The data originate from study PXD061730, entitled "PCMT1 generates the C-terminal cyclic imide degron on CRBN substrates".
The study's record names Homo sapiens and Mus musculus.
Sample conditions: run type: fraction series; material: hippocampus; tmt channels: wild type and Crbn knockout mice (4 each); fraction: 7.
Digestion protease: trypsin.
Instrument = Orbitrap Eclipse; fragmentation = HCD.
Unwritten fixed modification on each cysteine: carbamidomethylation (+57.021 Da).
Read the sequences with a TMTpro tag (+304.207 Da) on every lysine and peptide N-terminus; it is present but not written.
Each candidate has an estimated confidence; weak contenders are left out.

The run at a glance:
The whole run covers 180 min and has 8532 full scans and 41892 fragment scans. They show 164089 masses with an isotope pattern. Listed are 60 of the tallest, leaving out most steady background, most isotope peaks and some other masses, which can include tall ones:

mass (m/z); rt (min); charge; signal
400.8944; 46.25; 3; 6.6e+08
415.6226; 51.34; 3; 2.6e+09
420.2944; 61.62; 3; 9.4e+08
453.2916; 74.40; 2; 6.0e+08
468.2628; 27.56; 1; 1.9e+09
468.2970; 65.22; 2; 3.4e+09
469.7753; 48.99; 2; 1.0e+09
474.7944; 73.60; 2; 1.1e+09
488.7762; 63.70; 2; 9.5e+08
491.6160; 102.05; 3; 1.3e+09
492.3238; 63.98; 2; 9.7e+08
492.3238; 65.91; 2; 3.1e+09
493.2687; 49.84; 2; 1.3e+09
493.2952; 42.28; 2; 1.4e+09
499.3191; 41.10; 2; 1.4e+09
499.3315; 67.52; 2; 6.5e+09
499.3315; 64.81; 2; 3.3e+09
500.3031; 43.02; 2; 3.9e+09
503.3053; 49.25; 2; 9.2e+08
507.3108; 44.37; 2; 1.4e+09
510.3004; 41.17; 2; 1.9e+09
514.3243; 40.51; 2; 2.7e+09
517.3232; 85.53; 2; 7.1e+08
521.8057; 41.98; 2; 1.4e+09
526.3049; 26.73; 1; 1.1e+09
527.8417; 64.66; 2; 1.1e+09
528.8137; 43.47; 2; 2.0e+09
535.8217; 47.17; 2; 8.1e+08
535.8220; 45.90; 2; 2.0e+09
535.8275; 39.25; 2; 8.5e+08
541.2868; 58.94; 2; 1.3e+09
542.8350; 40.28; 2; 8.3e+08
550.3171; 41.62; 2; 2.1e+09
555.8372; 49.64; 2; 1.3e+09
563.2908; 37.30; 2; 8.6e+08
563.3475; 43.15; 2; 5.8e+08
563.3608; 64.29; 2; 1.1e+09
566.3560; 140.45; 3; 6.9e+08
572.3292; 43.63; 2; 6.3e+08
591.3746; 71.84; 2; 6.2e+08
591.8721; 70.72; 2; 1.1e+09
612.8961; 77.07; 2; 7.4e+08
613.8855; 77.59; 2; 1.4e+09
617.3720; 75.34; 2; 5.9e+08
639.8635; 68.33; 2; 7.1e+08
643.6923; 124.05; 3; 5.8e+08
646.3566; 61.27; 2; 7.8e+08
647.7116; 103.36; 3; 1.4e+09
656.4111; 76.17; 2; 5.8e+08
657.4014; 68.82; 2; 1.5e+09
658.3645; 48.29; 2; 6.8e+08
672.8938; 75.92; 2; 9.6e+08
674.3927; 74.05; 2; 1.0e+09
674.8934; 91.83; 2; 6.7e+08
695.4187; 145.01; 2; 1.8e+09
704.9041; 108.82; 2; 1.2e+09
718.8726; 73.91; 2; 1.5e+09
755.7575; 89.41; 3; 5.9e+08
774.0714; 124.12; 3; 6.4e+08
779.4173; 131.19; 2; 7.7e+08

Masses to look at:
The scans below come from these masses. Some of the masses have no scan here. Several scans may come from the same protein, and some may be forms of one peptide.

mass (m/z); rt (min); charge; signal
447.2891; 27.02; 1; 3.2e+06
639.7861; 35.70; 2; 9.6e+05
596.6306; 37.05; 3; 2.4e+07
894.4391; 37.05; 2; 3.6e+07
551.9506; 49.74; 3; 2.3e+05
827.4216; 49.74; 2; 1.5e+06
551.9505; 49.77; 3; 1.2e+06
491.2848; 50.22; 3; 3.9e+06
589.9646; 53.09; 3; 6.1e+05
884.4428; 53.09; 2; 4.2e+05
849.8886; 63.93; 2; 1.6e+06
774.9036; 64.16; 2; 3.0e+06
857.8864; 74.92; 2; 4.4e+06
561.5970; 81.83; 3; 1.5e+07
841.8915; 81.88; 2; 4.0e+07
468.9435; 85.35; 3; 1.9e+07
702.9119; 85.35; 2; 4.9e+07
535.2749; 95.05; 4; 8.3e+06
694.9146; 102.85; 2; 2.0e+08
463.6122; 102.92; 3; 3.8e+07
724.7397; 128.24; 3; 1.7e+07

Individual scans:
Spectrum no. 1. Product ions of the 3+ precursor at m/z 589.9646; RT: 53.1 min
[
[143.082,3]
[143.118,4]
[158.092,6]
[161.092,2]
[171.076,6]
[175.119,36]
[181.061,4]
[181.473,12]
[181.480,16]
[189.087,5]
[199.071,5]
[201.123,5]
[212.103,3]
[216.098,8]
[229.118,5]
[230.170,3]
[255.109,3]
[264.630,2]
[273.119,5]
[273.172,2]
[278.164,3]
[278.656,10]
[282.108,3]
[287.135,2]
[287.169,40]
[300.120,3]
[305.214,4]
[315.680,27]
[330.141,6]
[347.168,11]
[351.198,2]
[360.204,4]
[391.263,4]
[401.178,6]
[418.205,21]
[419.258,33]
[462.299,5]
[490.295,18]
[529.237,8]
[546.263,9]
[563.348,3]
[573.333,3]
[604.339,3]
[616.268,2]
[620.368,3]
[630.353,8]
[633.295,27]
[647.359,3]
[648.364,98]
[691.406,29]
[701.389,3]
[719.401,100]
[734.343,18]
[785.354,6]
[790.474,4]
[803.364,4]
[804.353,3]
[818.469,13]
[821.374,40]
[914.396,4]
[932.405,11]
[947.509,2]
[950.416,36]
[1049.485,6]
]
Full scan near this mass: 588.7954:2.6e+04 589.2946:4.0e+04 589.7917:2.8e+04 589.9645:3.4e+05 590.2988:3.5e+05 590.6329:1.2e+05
Labelled peaks: 158.092 -> y1-NH3 | 161.092 -> internal-ST-CO | 171.076 -> internal-ST-H2O | 175.119 -> y1 | 189.087 -> internal-ST | 201.123 -> internal-VE-CO | 216.098 -> internal-SQ | 229.118 -> internal-VE | 264.630 -> y5-H2O²⁺ | 273.119 -> y2-NH3 | 287.135 -> internal-SQA | 305.214 -> tag ion | 330.141 -> y3-NH3 | 347.168 -> y3 | 391.263 -> a1 | 401.178 -> y4-NH3 | 418.205 -> y4 | 419.258 -> b1 | 462.299 -> a2 | 490.295 -> b2 | 529.237 -> y5-NH3 | 546.263 -> y5 | 563.348 -> a3 | 573.333 -> b3-H2O | 616.268 -> y6-NH3 | 620.368 -> a4 | 630.353 -> b4-H2O | 633.295 -> y6 | 648.364 -> b4 | 691.406 -> a5 | 701.389 -> b5-H2O | 719.401 -> b5 | 734.343 -> y7 | 790.474 -> a6 | 803.364 -> y8-H2O | 804.353 -> y8-NH3 | 818.469 -> b6 | 821.374 -> y8 | 932.405 -> y9-H2O | 947.509 -> b7 | 950.416 -> y9 | 1049.485 -> y10
Possible identities:
#1 NATGAVESTSQAGDR (confident)

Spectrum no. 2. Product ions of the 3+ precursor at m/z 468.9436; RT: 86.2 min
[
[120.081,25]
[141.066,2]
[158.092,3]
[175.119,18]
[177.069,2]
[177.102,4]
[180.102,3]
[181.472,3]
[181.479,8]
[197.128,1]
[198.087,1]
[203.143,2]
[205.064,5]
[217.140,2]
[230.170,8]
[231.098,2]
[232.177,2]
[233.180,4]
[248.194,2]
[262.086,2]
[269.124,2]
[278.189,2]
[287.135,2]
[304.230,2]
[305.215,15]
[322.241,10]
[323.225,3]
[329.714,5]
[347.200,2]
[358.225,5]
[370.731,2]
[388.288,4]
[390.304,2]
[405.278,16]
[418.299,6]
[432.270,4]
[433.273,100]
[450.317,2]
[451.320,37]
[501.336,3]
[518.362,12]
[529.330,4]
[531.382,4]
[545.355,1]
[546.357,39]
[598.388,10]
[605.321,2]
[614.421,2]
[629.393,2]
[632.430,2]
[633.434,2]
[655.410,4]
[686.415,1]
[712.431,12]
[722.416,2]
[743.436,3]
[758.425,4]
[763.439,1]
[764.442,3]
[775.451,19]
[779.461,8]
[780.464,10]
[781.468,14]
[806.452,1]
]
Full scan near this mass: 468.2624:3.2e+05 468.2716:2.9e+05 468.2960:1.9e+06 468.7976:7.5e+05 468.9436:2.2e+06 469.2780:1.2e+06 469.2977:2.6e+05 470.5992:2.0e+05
Labelled peaks: 120.081 -> imm(F) | 177.069 -> internal-M[Oxidation]G-CO | 205.064 -> internal-M[Oxidation]G | 262.086 -> internal-M[Oxidation]GG | 305.215 -> tag ion | 405.278 -> a1 | 433.273 -> b1 | 451.320 -> y1 | 518.362 -> a2 | 529.330 -> b2-NH3 | 546.357 -> b2 | 598.388 -> y2 | 629.393 -> b3-CH4SO | 655.410 -> y3 | 686.415 -> b4-CH4SO | 712.431 -> y4 | 743.436 -> b5-CH4SO
Possible identities:
#1 QIM[Oxidation]GGFK (confident)

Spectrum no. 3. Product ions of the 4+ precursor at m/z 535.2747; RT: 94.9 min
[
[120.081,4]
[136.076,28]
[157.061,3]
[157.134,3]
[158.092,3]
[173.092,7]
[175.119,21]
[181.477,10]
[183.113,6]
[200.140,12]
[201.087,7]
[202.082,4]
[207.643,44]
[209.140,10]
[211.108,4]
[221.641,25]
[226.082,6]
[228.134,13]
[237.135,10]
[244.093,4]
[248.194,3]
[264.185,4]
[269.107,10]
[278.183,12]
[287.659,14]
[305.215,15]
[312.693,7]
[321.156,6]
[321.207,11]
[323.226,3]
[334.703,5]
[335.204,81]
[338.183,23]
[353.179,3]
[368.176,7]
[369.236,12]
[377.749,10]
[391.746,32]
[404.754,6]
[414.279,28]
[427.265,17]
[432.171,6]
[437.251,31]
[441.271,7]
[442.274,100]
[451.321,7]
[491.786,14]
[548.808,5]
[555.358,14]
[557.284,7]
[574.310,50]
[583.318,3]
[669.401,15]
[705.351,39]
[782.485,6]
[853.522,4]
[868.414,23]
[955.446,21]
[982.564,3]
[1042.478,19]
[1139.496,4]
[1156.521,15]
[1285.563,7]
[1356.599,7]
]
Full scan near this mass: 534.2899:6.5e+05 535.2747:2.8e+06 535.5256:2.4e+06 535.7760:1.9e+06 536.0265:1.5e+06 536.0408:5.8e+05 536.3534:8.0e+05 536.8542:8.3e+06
Labelled peaks: 136.076 -> imm(Y) | 158.092 -> y1-NH3 | 173.092 -> internal-AE-CO | 175.119 -> y1 | 200.140 -> internal-LN-CO | 201.087 -> internal-AE | 202.082 -> internal-NS | 209.140 -> internal-HV-CO | 221.641 -> b1²⁺ | 226.082 -> internal-EN-H2O | 228.134 -> internal-LN | 237.135 -> internal-HV | 244.093 -> internal-EN | 269.107 -> internal-MH | 278.183 -> b2²⁺ | 287.659 -> y4²⁺ | 305.215 -> tag ion | 321.156 -> y2-NH3 | 335.204 -> b3²⁺ | 338.183 -> y2 | 353.179 -> y5²⁺ | 368.176 -> y12⁴⁺ | 391.746 -> b4²⁺ | 414.279 -> a1 | 427.265 -> b5²⁺ | 432.171 -> internal-YMH | 437.251 -> y3 | 442.274 -> b1 | 491.786 -> b6²⁺ | 548.808 -> b7²⁺ | 555.358 -> b2 | 557.284 -> y4-NH3 | 574.310 -> y4 | 583.318 -> b8-H2O²⁺ | 669.401 -> b3 | 705.351 -> y5 | 782.485 -> b4 | 853.522 -> b5 | 868.414 -> y6 | 955.446 -> y7 | 982.564 -> b6 | 1042.478 -> y8 | 1139.496 -> y9-NH3 | 1156.521 -> y9 | 1285.563 -> y10 | 1356.599 -> y11
Possible identities:
#1 HLNLAENSSYMHVYR (confident)

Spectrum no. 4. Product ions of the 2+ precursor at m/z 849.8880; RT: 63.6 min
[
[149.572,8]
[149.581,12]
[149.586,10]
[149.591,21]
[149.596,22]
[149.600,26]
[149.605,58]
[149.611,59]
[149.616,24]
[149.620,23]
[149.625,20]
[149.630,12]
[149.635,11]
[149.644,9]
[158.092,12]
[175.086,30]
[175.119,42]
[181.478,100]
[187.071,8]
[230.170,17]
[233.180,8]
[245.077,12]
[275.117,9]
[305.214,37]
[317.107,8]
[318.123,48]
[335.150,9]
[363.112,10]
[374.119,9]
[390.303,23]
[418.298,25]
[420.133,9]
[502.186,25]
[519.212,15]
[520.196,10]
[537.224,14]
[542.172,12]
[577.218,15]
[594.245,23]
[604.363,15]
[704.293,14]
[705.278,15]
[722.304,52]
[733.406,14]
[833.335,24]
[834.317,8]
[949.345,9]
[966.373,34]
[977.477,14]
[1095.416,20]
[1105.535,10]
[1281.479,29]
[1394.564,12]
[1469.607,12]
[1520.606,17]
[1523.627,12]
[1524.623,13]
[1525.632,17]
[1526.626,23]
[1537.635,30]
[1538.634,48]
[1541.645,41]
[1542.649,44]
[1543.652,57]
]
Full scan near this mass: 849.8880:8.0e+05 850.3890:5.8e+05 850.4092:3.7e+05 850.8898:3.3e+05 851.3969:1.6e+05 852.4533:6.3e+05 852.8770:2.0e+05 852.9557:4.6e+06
Labelled peaks: 158.092 -> y1-NH3 | 175.119 -> y1 | 305.214 -> tag ion | 318.123 -> y2-NH3 | 335.150 -> y2 | 374.119 -> internal-EED | 390.303 -> a1 | 418.298 -> b1 | 420.133 -> internal-GW[Oxidation]C | 519.212 -> y3-H2O | 520.196 -> y3-NH3 | 537.224 -> y3 | 577.218 -> y4-NH3 | 594.245 -> y4 | 604.363 -> b3 | 705.278 -> y5-NH3 | 722.304 -> y5 | 733.406 -> b4 | 833.335 -> y6-H2O | 834.317 -> y6-NH3 | 949.345 -> y7-NH3 | 966.373 -> y7 | 977.477 -> b6 | 1095.416 -> y8 | 1105.535 -> b7 | 1281.479 -> y10
Possible identities:
#1 LGEEDEQGW[Oxidation]CR (probable)

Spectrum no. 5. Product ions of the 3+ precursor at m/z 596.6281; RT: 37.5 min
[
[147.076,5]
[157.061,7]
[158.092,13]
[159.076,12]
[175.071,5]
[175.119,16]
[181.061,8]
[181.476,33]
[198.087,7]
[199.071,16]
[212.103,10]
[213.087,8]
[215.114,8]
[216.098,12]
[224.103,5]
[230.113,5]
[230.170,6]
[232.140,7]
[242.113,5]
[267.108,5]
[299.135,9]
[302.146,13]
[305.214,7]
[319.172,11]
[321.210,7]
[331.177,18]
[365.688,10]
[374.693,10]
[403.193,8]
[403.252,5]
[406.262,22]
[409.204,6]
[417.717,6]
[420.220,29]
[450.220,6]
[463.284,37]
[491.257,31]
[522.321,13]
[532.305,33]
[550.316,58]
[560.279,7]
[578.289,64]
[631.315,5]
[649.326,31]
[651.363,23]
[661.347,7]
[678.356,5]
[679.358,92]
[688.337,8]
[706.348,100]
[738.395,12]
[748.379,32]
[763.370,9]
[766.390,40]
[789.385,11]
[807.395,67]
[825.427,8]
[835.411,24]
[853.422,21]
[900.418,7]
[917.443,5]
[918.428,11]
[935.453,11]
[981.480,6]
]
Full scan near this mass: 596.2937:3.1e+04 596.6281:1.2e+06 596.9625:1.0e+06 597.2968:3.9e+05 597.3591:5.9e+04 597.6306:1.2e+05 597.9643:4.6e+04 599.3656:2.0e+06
Labelled peaks: 147.076 -> internal-SS-CO | 157.061 -> internal-SS-H2O | 158.092 -> y1-NH3 | 159.076 -> internal-TG | 175.071 -> internal-SS | 175.119 -> y1 | 198.087 -> internal-SQ-H2O | 212.103 -> internal-QT-H2O | 215.114 -> y2-NH3 | 216.098 -> internal-SQ | 230.113 -> internal-QT | 232.140 -> y2 | 302.146 -> y3-NH3 | 305.214 -> tag ion | 319.172 -> y3 | 403.193 -> y4-NH3 | 406.262 -> b1 | 420.220 -> y4 | 463.284 -> b2 | 491.257 -> y5 | 522.321 -> a3 | 532.305 -> b3-H2O | 550.316 -> b3 | 560.279 -> y6-H2O | 578.289 -> y6 | 631.315 -> y7-H2O | 649.326 -> y7 | 651.363 -> a4 | 661.347 -> b4-H2O | 679.358 -> b4 | 688.337 -> y8-H2O | 706.348 -> y8 | 738.395 -> a5 | 748.379 -> b5-H2O | 766.390 -> b5 | 789.385 -> y9-H2O | 807.395 -> y9 | 825.427 -> a6 | 835.411 -> b6-H2O | 853.422 -> b6 | 917.443 -> y10-H2O | 918.428 -> y10-NH3 | 935.453 -> y10 | 981.480 -> b7
Possible identities:
#1 TGSESSQTGASATSGR (confident)

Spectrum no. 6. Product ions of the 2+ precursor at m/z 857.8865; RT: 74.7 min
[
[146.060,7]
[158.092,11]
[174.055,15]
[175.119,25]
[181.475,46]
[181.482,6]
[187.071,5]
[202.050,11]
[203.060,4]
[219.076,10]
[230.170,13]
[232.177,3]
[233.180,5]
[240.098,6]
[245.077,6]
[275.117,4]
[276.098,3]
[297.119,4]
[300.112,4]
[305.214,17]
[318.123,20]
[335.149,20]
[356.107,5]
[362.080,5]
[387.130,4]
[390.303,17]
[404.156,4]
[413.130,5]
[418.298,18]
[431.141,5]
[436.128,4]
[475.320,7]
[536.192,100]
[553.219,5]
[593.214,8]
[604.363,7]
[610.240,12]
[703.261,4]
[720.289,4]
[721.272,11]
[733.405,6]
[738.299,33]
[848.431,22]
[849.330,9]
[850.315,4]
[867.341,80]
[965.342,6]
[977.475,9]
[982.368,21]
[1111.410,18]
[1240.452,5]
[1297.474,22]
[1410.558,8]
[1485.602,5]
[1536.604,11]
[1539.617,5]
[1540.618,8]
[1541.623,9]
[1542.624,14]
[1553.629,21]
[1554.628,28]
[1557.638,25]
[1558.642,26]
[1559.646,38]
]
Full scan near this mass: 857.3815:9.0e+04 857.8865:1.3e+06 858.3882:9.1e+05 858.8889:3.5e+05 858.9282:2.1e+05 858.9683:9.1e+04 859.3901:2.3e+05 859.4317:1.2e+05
Relative to scan 4, this peptide measures about 16.00 Da heavier. Shared peaks include that scan's b1, b3, b4, b6, y1 and y2. Moved by the same mass: that scan's y3 to 553.219, y4 to 610.240, y5 to 738.299, y7 to 982.368, y8 to 1111.410.
Labelled peaks: 158.092 -> y1-NH3 | 175.119 -> y1 | 187.071 -> internal-GE | 245.077 -> internal-ED | 276.098 -> internal-GW[Dioxidation] | 305.214 -> tag ion | 318.123 -> y2-NH3 | 335.149 -> y2 | 390.303 -> a1 | 404.156 -> internal-QGW[Dioxidation] | 418.298 -> b1 | 431.141 -> internal-GEED | 436.128 -> internal-GW[Dioxidation]C | 475.320 -> b2 | 536.192 -> y3-NH3 | 553.219 -> y3 | 593.214 -> y4-NH3 | 604.363 -> b3 | 610.240 -> y4 | 721.272 -> y5-NH3 | 733.405 -> b4 | 738.299 -> y5 | 848.431 -> b5 | 849.330 -> y6-H2O | 850.315 -> y6-NH3 | 867.341 -> y6 | 965.342 -> y7-NH3 | 977.475 -> b6 | 982.368 -> y7 | 1111.410 -> y8 | 1240.452 -> y9 | 1297.474 -> y10
Possible identities:
#1 LGEEDEQGW[Dioxidation]CR (probable)

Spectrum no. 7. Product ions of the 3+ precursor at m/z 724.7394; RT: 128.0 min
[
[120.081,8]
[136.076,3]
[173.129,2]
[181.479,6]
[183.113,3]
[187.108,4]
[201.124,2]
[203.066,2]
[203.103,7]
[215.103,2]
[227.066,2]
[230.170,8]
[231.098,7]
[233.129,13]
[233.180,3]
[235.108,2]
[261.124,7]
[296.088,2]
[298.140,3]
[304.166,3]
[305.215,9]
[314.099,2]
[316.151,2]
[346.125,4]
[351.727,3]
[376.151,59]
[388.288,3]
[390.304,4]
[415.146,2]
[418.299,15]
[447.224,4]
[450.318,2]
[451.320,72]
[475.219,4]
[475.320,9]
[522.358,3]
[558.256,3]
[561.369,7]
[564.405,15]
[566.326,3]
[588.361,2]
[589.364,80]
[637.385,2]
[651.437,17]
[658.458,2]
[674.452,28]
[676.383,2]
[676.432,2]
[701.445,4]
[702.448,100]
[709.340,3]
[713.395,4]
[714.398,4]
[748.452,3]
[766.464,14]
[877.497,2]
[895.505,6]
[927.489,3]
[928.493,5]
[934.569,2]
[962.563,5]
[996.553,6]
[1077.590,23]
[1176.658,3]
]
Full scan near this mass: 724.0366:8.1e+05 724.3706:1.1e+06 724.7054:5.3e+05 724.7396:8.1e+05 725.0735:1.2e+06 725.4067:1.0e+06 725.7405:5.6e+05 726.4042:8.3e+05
Labelled peaks: 136.076 -> imm(Y) | 173.129 -> internal-VT-CO | 183.113 -> internal-VT-H2O | 187.108 -> internal-DV-CO | 201.124 -> internal-VT | 203.066 -> internal-DS | 203.103 -> internal-TE-CO | 215.103 -> internal-DV | 231.098 -> internal-TE | 233.129 -> internal-PY-CO | 261.124 -> internal-PY | 298.140 -> internal-DVT-H2O | 305.215 -> tag ion | 316.151 -> internal-DVT | 346.125 -> internal-TED | 376.151 -> internal-PYD | 390.304 -> a1 | 418.299 -> b1 | 451.320 -> y1 | 475.219 -> internal-PYDV | 475.320 -> b2 | 561.369 -> a3 | 564.405 -> y2 | 589.364 -> b3 | 651.437 -> y3 | 674.452 -> a4 | 702.448 -> b4 | 748.452 -> y4-H2O | 766.464 -> y4 | 877.497 -> y5-H2O | 895.505 -> y5 | 934.569 -> a6 | 962.563 -> b6 | 996.553 -> y6 | 1077.590 -> b7 | 1176.658 -> b8
Possible identities:
#1 LGNLPYDVTEDSIK (confident)

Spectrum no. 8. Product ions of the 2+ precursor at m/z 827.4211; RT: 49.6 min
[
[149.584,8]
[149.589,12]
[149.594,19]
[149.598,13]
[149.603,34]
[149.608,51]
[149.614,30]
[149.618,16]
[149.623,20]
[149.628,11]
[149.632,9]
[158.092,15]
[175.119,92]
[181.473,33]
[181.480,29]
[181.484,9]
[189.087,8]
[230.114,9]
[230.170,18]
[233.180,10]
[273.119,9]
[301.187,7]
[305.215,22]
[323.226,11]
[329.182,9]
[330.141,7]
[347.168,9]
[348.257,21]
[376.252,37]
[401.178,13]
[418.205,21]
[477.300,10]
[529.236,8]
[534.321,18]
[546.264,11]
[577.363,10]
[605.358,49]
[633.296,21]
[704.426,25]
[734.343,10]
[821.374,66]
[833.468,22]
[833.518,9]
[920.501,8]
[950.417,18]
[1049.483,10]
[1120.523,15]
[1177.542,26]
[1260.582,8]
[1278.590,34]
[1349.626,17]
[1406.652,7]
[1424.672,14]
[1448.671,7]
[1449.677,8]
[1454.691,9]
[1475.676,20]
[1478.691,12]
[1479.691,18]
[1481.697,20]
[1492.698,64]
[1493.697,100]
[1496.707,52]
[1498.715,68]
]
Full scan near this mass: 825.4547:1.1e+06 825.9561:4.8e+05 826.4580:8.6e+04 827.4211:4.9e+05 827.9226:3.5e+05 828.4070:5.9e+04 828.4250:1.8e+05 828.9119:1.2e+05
Against scan 1, the neutral mass is about 114.04 Da lighter. Shared peaks include scan 1's y3, y4, y5, y6, y7, y8, y9 and y10. Shifted by that mass: that scan's b2 to 376.252 (b1 here), b4 to 534.321 (b3 here), b5 to 605.358 (b4 here), b6 to 704.426 (b5 here), b7 to 833.468 (b6 here).
Labelled peaks: 158.092 -> y1-NH3 | 175.119 -> y1 | 189.087 -> internal-ST | 230.114 -> internal-TGA | 273.119 -> y2-NH3 | 305.215 -> tag ion | 329.182 -> internal-TGAV | 330.141 -> y3-NH3 | 347.168 -> y3 | 348.257 -> a1 | 376.252 -> b1 | 401.178 -> y4-NH3 | 418.205 -> y4 | 477.300 -> b2 | 529.236 -> y5-NH3 | 534.321 -> b3 | 546.264 -> y5 | 577.363 -> a4 | 605.358 -> b4 | 633.296 -> y6 | 704.426 -> b5 | 734.343 -> y7 | 821.374 -> y8 | 833.468 -> b6 | 920.501 -> b7 | 950.417 -> y9 | 1049.483 -> y10 | 1120.523 -> y11 | 1177.542 -> y12 | 1260.582 -> y13-H2O | 1278.590 -> y13
Possible identities:
#1 ATGAVESTSQAGDR (confident)

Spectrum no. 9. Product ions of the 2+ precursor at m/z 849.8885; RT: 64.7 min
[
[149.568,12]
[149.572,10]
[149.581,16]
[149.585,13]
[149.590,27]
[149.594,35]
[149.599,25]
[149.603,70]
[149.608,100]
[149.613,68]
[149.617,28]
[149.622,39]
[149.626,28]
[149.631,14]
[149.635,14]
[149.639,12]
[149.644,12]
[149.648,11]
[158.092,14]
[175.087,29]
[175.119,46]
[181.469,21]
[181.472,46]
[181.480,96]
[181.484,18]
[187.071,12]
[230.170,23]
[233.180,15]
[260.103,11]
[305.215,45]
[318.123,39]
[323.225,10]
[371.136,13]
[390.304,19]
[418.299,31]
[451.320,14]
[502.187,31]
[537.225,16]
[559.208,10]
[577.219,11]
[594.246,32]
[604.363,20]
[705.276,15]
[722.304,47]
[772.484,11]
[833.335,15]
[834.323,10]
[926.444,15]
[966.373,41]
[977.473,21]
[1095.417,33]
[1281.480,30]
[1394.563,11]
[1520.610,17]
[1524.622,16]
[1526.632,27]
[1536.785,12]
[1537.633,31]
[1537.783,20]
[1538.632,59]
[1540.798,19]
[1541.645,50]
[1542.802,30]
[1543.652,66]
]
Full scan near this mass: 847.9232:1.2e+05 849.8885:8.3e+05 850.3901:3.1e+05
The same precursor as scan 4. Recurring here: scan 4's b6, y1, y3, y4, y5, y7, y8 and y10.
Labelled peaks: 158.092 -> y1-NH3 | 175.119 -> y1 | 305.215 -> tag ion | 318.123 -> y2-NH3 | 390.304 -> a1 | 418.299 -> b1 | 537.225 -> y3 | 577.219 -> y4-NH3 | 594.246 -> y4 | 604.363 -> b3 | 705.276 -> y5-NH3 | 722.304 -> y5 | 833.335 -> y6-H2O | 834.323 -> y6-NH3 | 966.373 -> y7 | 977.473 -> b6 | 1095.417 -> y8 | 1281.480 -> y10
Possible identities:
#1 LGEEDEQGW[Oxidation]CR (probable)

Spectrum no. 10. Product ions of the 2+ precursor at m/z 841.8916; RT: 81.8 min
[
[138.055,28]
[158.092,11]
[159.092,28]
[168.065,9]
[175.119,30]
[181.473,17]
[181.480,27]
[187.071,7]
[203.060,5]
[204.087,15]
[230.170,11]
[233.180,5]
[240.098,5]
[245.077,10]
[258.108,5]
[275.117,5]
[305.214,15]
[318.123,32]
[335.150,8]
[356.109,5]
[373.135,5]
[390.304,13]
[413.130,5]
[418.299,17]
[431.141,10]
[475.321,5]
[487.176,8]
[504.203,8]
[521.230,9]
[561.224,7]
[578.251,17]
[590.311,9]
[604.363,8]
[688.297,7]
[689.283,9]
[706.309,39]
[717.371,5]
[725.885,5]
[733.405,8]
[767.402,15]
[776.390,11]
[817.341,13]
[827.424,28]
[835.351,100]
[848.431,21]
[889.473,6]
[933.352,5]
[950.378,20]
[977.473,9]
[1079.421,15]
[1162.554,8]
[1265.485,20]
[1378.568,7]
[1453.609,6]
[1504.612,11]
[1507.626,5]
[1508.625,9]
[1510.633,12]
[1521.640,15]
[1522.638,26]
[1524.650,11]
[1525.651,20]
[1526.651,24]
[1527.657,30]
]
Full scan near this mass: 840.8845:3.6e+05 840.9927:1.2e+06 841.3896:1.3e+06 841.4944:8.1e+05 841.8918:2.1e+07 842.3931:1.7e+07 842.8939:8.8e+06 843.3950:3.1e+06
Relative to scan 4, this peptide measures about 15.99 Da lighter. The peaks in common include that scan's b1, b3, b4, b6, y1 and y2. Shifted by that mass: that scan's y3 to 521.230, y4 to 578.251, y5 to 706.309, y7 to 950.378, y8 to 1079.421.
Labelled peaks: 158.092 -> y1-NH3 | 159.092 -> imm(W) | 175.119 -> y1 | 187.071 -> internal-GE | 240.098 -> internal-EQ-H2O | 245.077 -> internal-ED | 258.108 -> internal-EQ | 305.214 -> tag ion | 318.123 -> y2-NH3 | 335.150 -> y2 | 373.135 -> internal-DEQ | 390.304 -> a1 | 418.299 -> b1 | 431.141 -> internal-GEED | 475.321 -> b2 | 504.203 -> y3-NH3 | 521.230 -> y3 | 561.224 -> y4-NH3 | 578.251 -> y4 | 604.363 -> b3 | 689.283 -> y5-NH3 | 706.309 -> y5 | 733.405 -> b4 | 817.341 -> y6-H2O | 835.351 -> y6 | 848.431 -> b5 | 933.352 -> y7-NH3 | 950.378 -> y7 | 977.473 -> b6 | 1079.421 -> y8 | 1162.554 -> b8 | 1265.485 -> y10
Possible identities:
#1 LGEEDEQGWCR (confident)

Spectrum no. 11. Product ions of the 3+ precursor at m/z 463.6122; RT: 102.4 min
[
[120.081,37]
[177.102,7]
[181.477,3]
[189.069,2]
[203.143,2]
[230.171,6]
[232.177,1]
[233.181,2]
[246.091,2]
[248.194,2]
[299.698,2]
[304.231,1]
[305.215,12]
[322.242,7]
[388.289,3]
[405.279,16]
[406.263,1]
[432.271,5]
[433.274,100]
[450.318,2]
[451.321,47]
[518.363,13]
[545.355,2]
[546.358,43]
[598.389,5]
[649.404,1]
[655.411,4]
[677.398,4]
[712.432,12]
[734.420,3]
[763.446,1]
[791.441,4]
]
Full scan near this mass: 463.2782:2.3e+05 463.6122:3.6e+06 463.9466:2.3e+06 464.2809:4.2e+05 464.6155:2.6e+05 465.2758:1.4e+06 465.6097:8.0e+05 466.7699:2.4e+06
Relative to scan 2, this peptide measures about 15.99 Da lighter. Recurring here: scan 2's b1, b2, y1, y2, y3 and y4.
Labelled peaks: 120.081 -> imm(F) | 189.069 -> internal-MG | 246.091 -> internal-MGG | 299.698 -> y2²⁺ | 305.215 -> tag ion | 405.279 -> a1 | 433.274 -> b1 | 451.321 -> y1 | 518.363 -> a2 | 546.358 -> b2 | 598.389 -> y2 | 649.404 -> a3 | 655.411 -> y3 | 677.398 -> b3 | 712.432 -> y4 | 734.420 -> b4 | 763.446 -> a5 | 791.441 -> b5
Possible identities:
#1 QIMGGFK (confident)

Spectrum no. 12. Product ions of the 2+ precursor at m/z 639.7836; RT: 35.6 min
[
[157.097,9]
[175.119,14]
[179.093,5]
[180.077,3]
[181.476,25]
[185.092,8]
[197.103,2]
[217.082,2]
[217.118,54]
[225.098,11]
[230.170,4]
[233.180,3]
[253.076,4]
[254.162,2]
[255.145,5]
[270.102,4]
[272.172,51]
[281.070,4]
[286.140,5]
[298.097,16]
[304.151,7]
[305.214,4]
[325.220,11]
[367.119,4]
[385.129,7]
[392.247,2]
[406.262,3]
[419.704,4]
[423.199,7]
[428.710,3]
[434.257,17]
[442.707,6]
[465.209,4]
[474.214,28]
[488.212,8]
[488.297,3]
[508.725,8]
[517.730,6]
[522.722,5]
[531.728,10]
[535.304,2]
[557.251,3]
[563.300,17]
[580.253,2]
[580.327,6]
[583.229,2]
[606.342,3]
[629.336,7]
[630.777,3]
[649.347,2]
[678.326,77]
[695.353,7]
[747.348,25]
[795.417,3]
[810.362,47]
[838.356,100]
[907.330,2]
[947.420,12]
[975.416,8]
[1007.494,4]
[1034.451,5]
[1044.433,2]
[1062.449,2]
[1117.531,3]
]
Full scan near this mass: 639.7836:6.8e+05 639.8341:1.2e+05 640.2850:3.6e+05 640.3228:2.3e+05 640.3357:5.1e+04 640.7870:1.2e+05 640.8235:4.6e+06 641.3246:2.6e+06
Labelled peaks: 157.097 -> internal-SP-CO | 185.092 -> internal-SP | 197.103 -> internal-HS-CO | 217.118 -> y2 | 225.098 -> internal-HS | 270.102 -> internal-CH-CO | 286.140 -> y3-H2O | 298.097 -> internal-CH | 304.151 -> y3 | 305.214 -> tag ion | 367.119 -> internal-CHS-H2O | 385.129 -> internal-CHS | 406.262 -> a1 | 423.199 -> y4-H2O | 434.257 -> b1 | 488.212 -> b5²⁺ | 522.722 -> b6-H2O²⁺ | 531.728 -> b6²⁺ | 535.304 -> a2 | 563.300 -> b2 | 580.253 -> b7²⁺ | 583.229 -> y5-H2O | 630.777 -> precursor-H2O²⁺ | 678.326 -> b3 | 810.362 -> a4 | 838.356 -> b4 | 947.420 -> a5 | 975.416 -> b5 | 1034.451 -> a6 | 1044.433 -> b6-H2O | 1062.449 -> b6
Possible identities:
#1 EEDCHSPT (confident)

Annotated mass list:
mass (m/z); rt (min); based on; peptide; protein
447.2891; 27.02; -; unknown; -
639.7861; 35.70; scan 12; EEDCHSPT; Eif4b
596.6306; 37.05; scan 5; TGSESSQTGASATSGR; Eif4b
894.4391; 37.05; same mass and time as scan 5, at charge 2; TGSESSQTGASATSGR; Eif4b
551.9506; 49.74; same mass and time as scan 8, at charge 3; ATGAVESTSQAGDR; Pacsin1
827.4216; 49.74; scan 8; ATGAVESTSQAGDR; Pacsin1
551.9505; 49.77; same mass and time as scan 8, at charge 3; ATGAVESTSQAGDR; Pacsin1
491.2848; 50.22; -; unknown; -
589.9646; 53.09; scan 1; NATGAVESTSQAGDR; Pacsin1
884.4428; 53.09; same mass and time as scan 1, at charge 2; NATGAVESTSQAGDR; Pacsin1
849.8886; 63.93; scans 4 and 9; LGEEDEQGW[Oxidation]CR; Pacsin1
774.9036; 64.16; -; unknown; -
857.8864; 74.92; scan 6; LGEEDEQGW[Dioxidation]CR; Pacsin1
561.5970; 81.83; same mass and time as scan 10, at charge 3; LGEEDEQGWCR; Pacsin1
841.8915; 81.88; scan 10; LGEEDEQGWCR; Pacsin1
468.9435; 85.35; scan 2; QIM[Oxidation]GGFK; Pacsin1
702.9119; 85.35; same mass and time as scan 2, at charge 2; QIM[Oxidation]GGFK; Pacsin1
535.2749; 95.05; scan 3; HLNLAENSSYMHVYR; Pacsin1
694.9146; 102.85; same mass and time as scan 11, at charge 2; QIMGGFK; Pacsin1
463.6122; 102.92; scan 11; QIMGGFK; Pacsin1
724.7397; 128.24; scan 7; LGNLPYDVTEDSIK; Eif4b

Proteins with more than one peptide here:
- Scans 1, 2, 3, 4, 6, 8, 9, 10 and 11: 5 peptides of Protein kinase C and casein kinase substrate in neurons protein 1 (Pacsin1, Q61644). These scans cover residues 121-127, 252-266, 327-341 and 412-422 of its 441 residues.
- Scans 5, 7 and 12: 3 peptides of Eukaryotic translation initiation factor 4B (Eif4b, Q8BGD9). These scans cover residues 100-113, 420-435 and 454-461 of its 611 residues.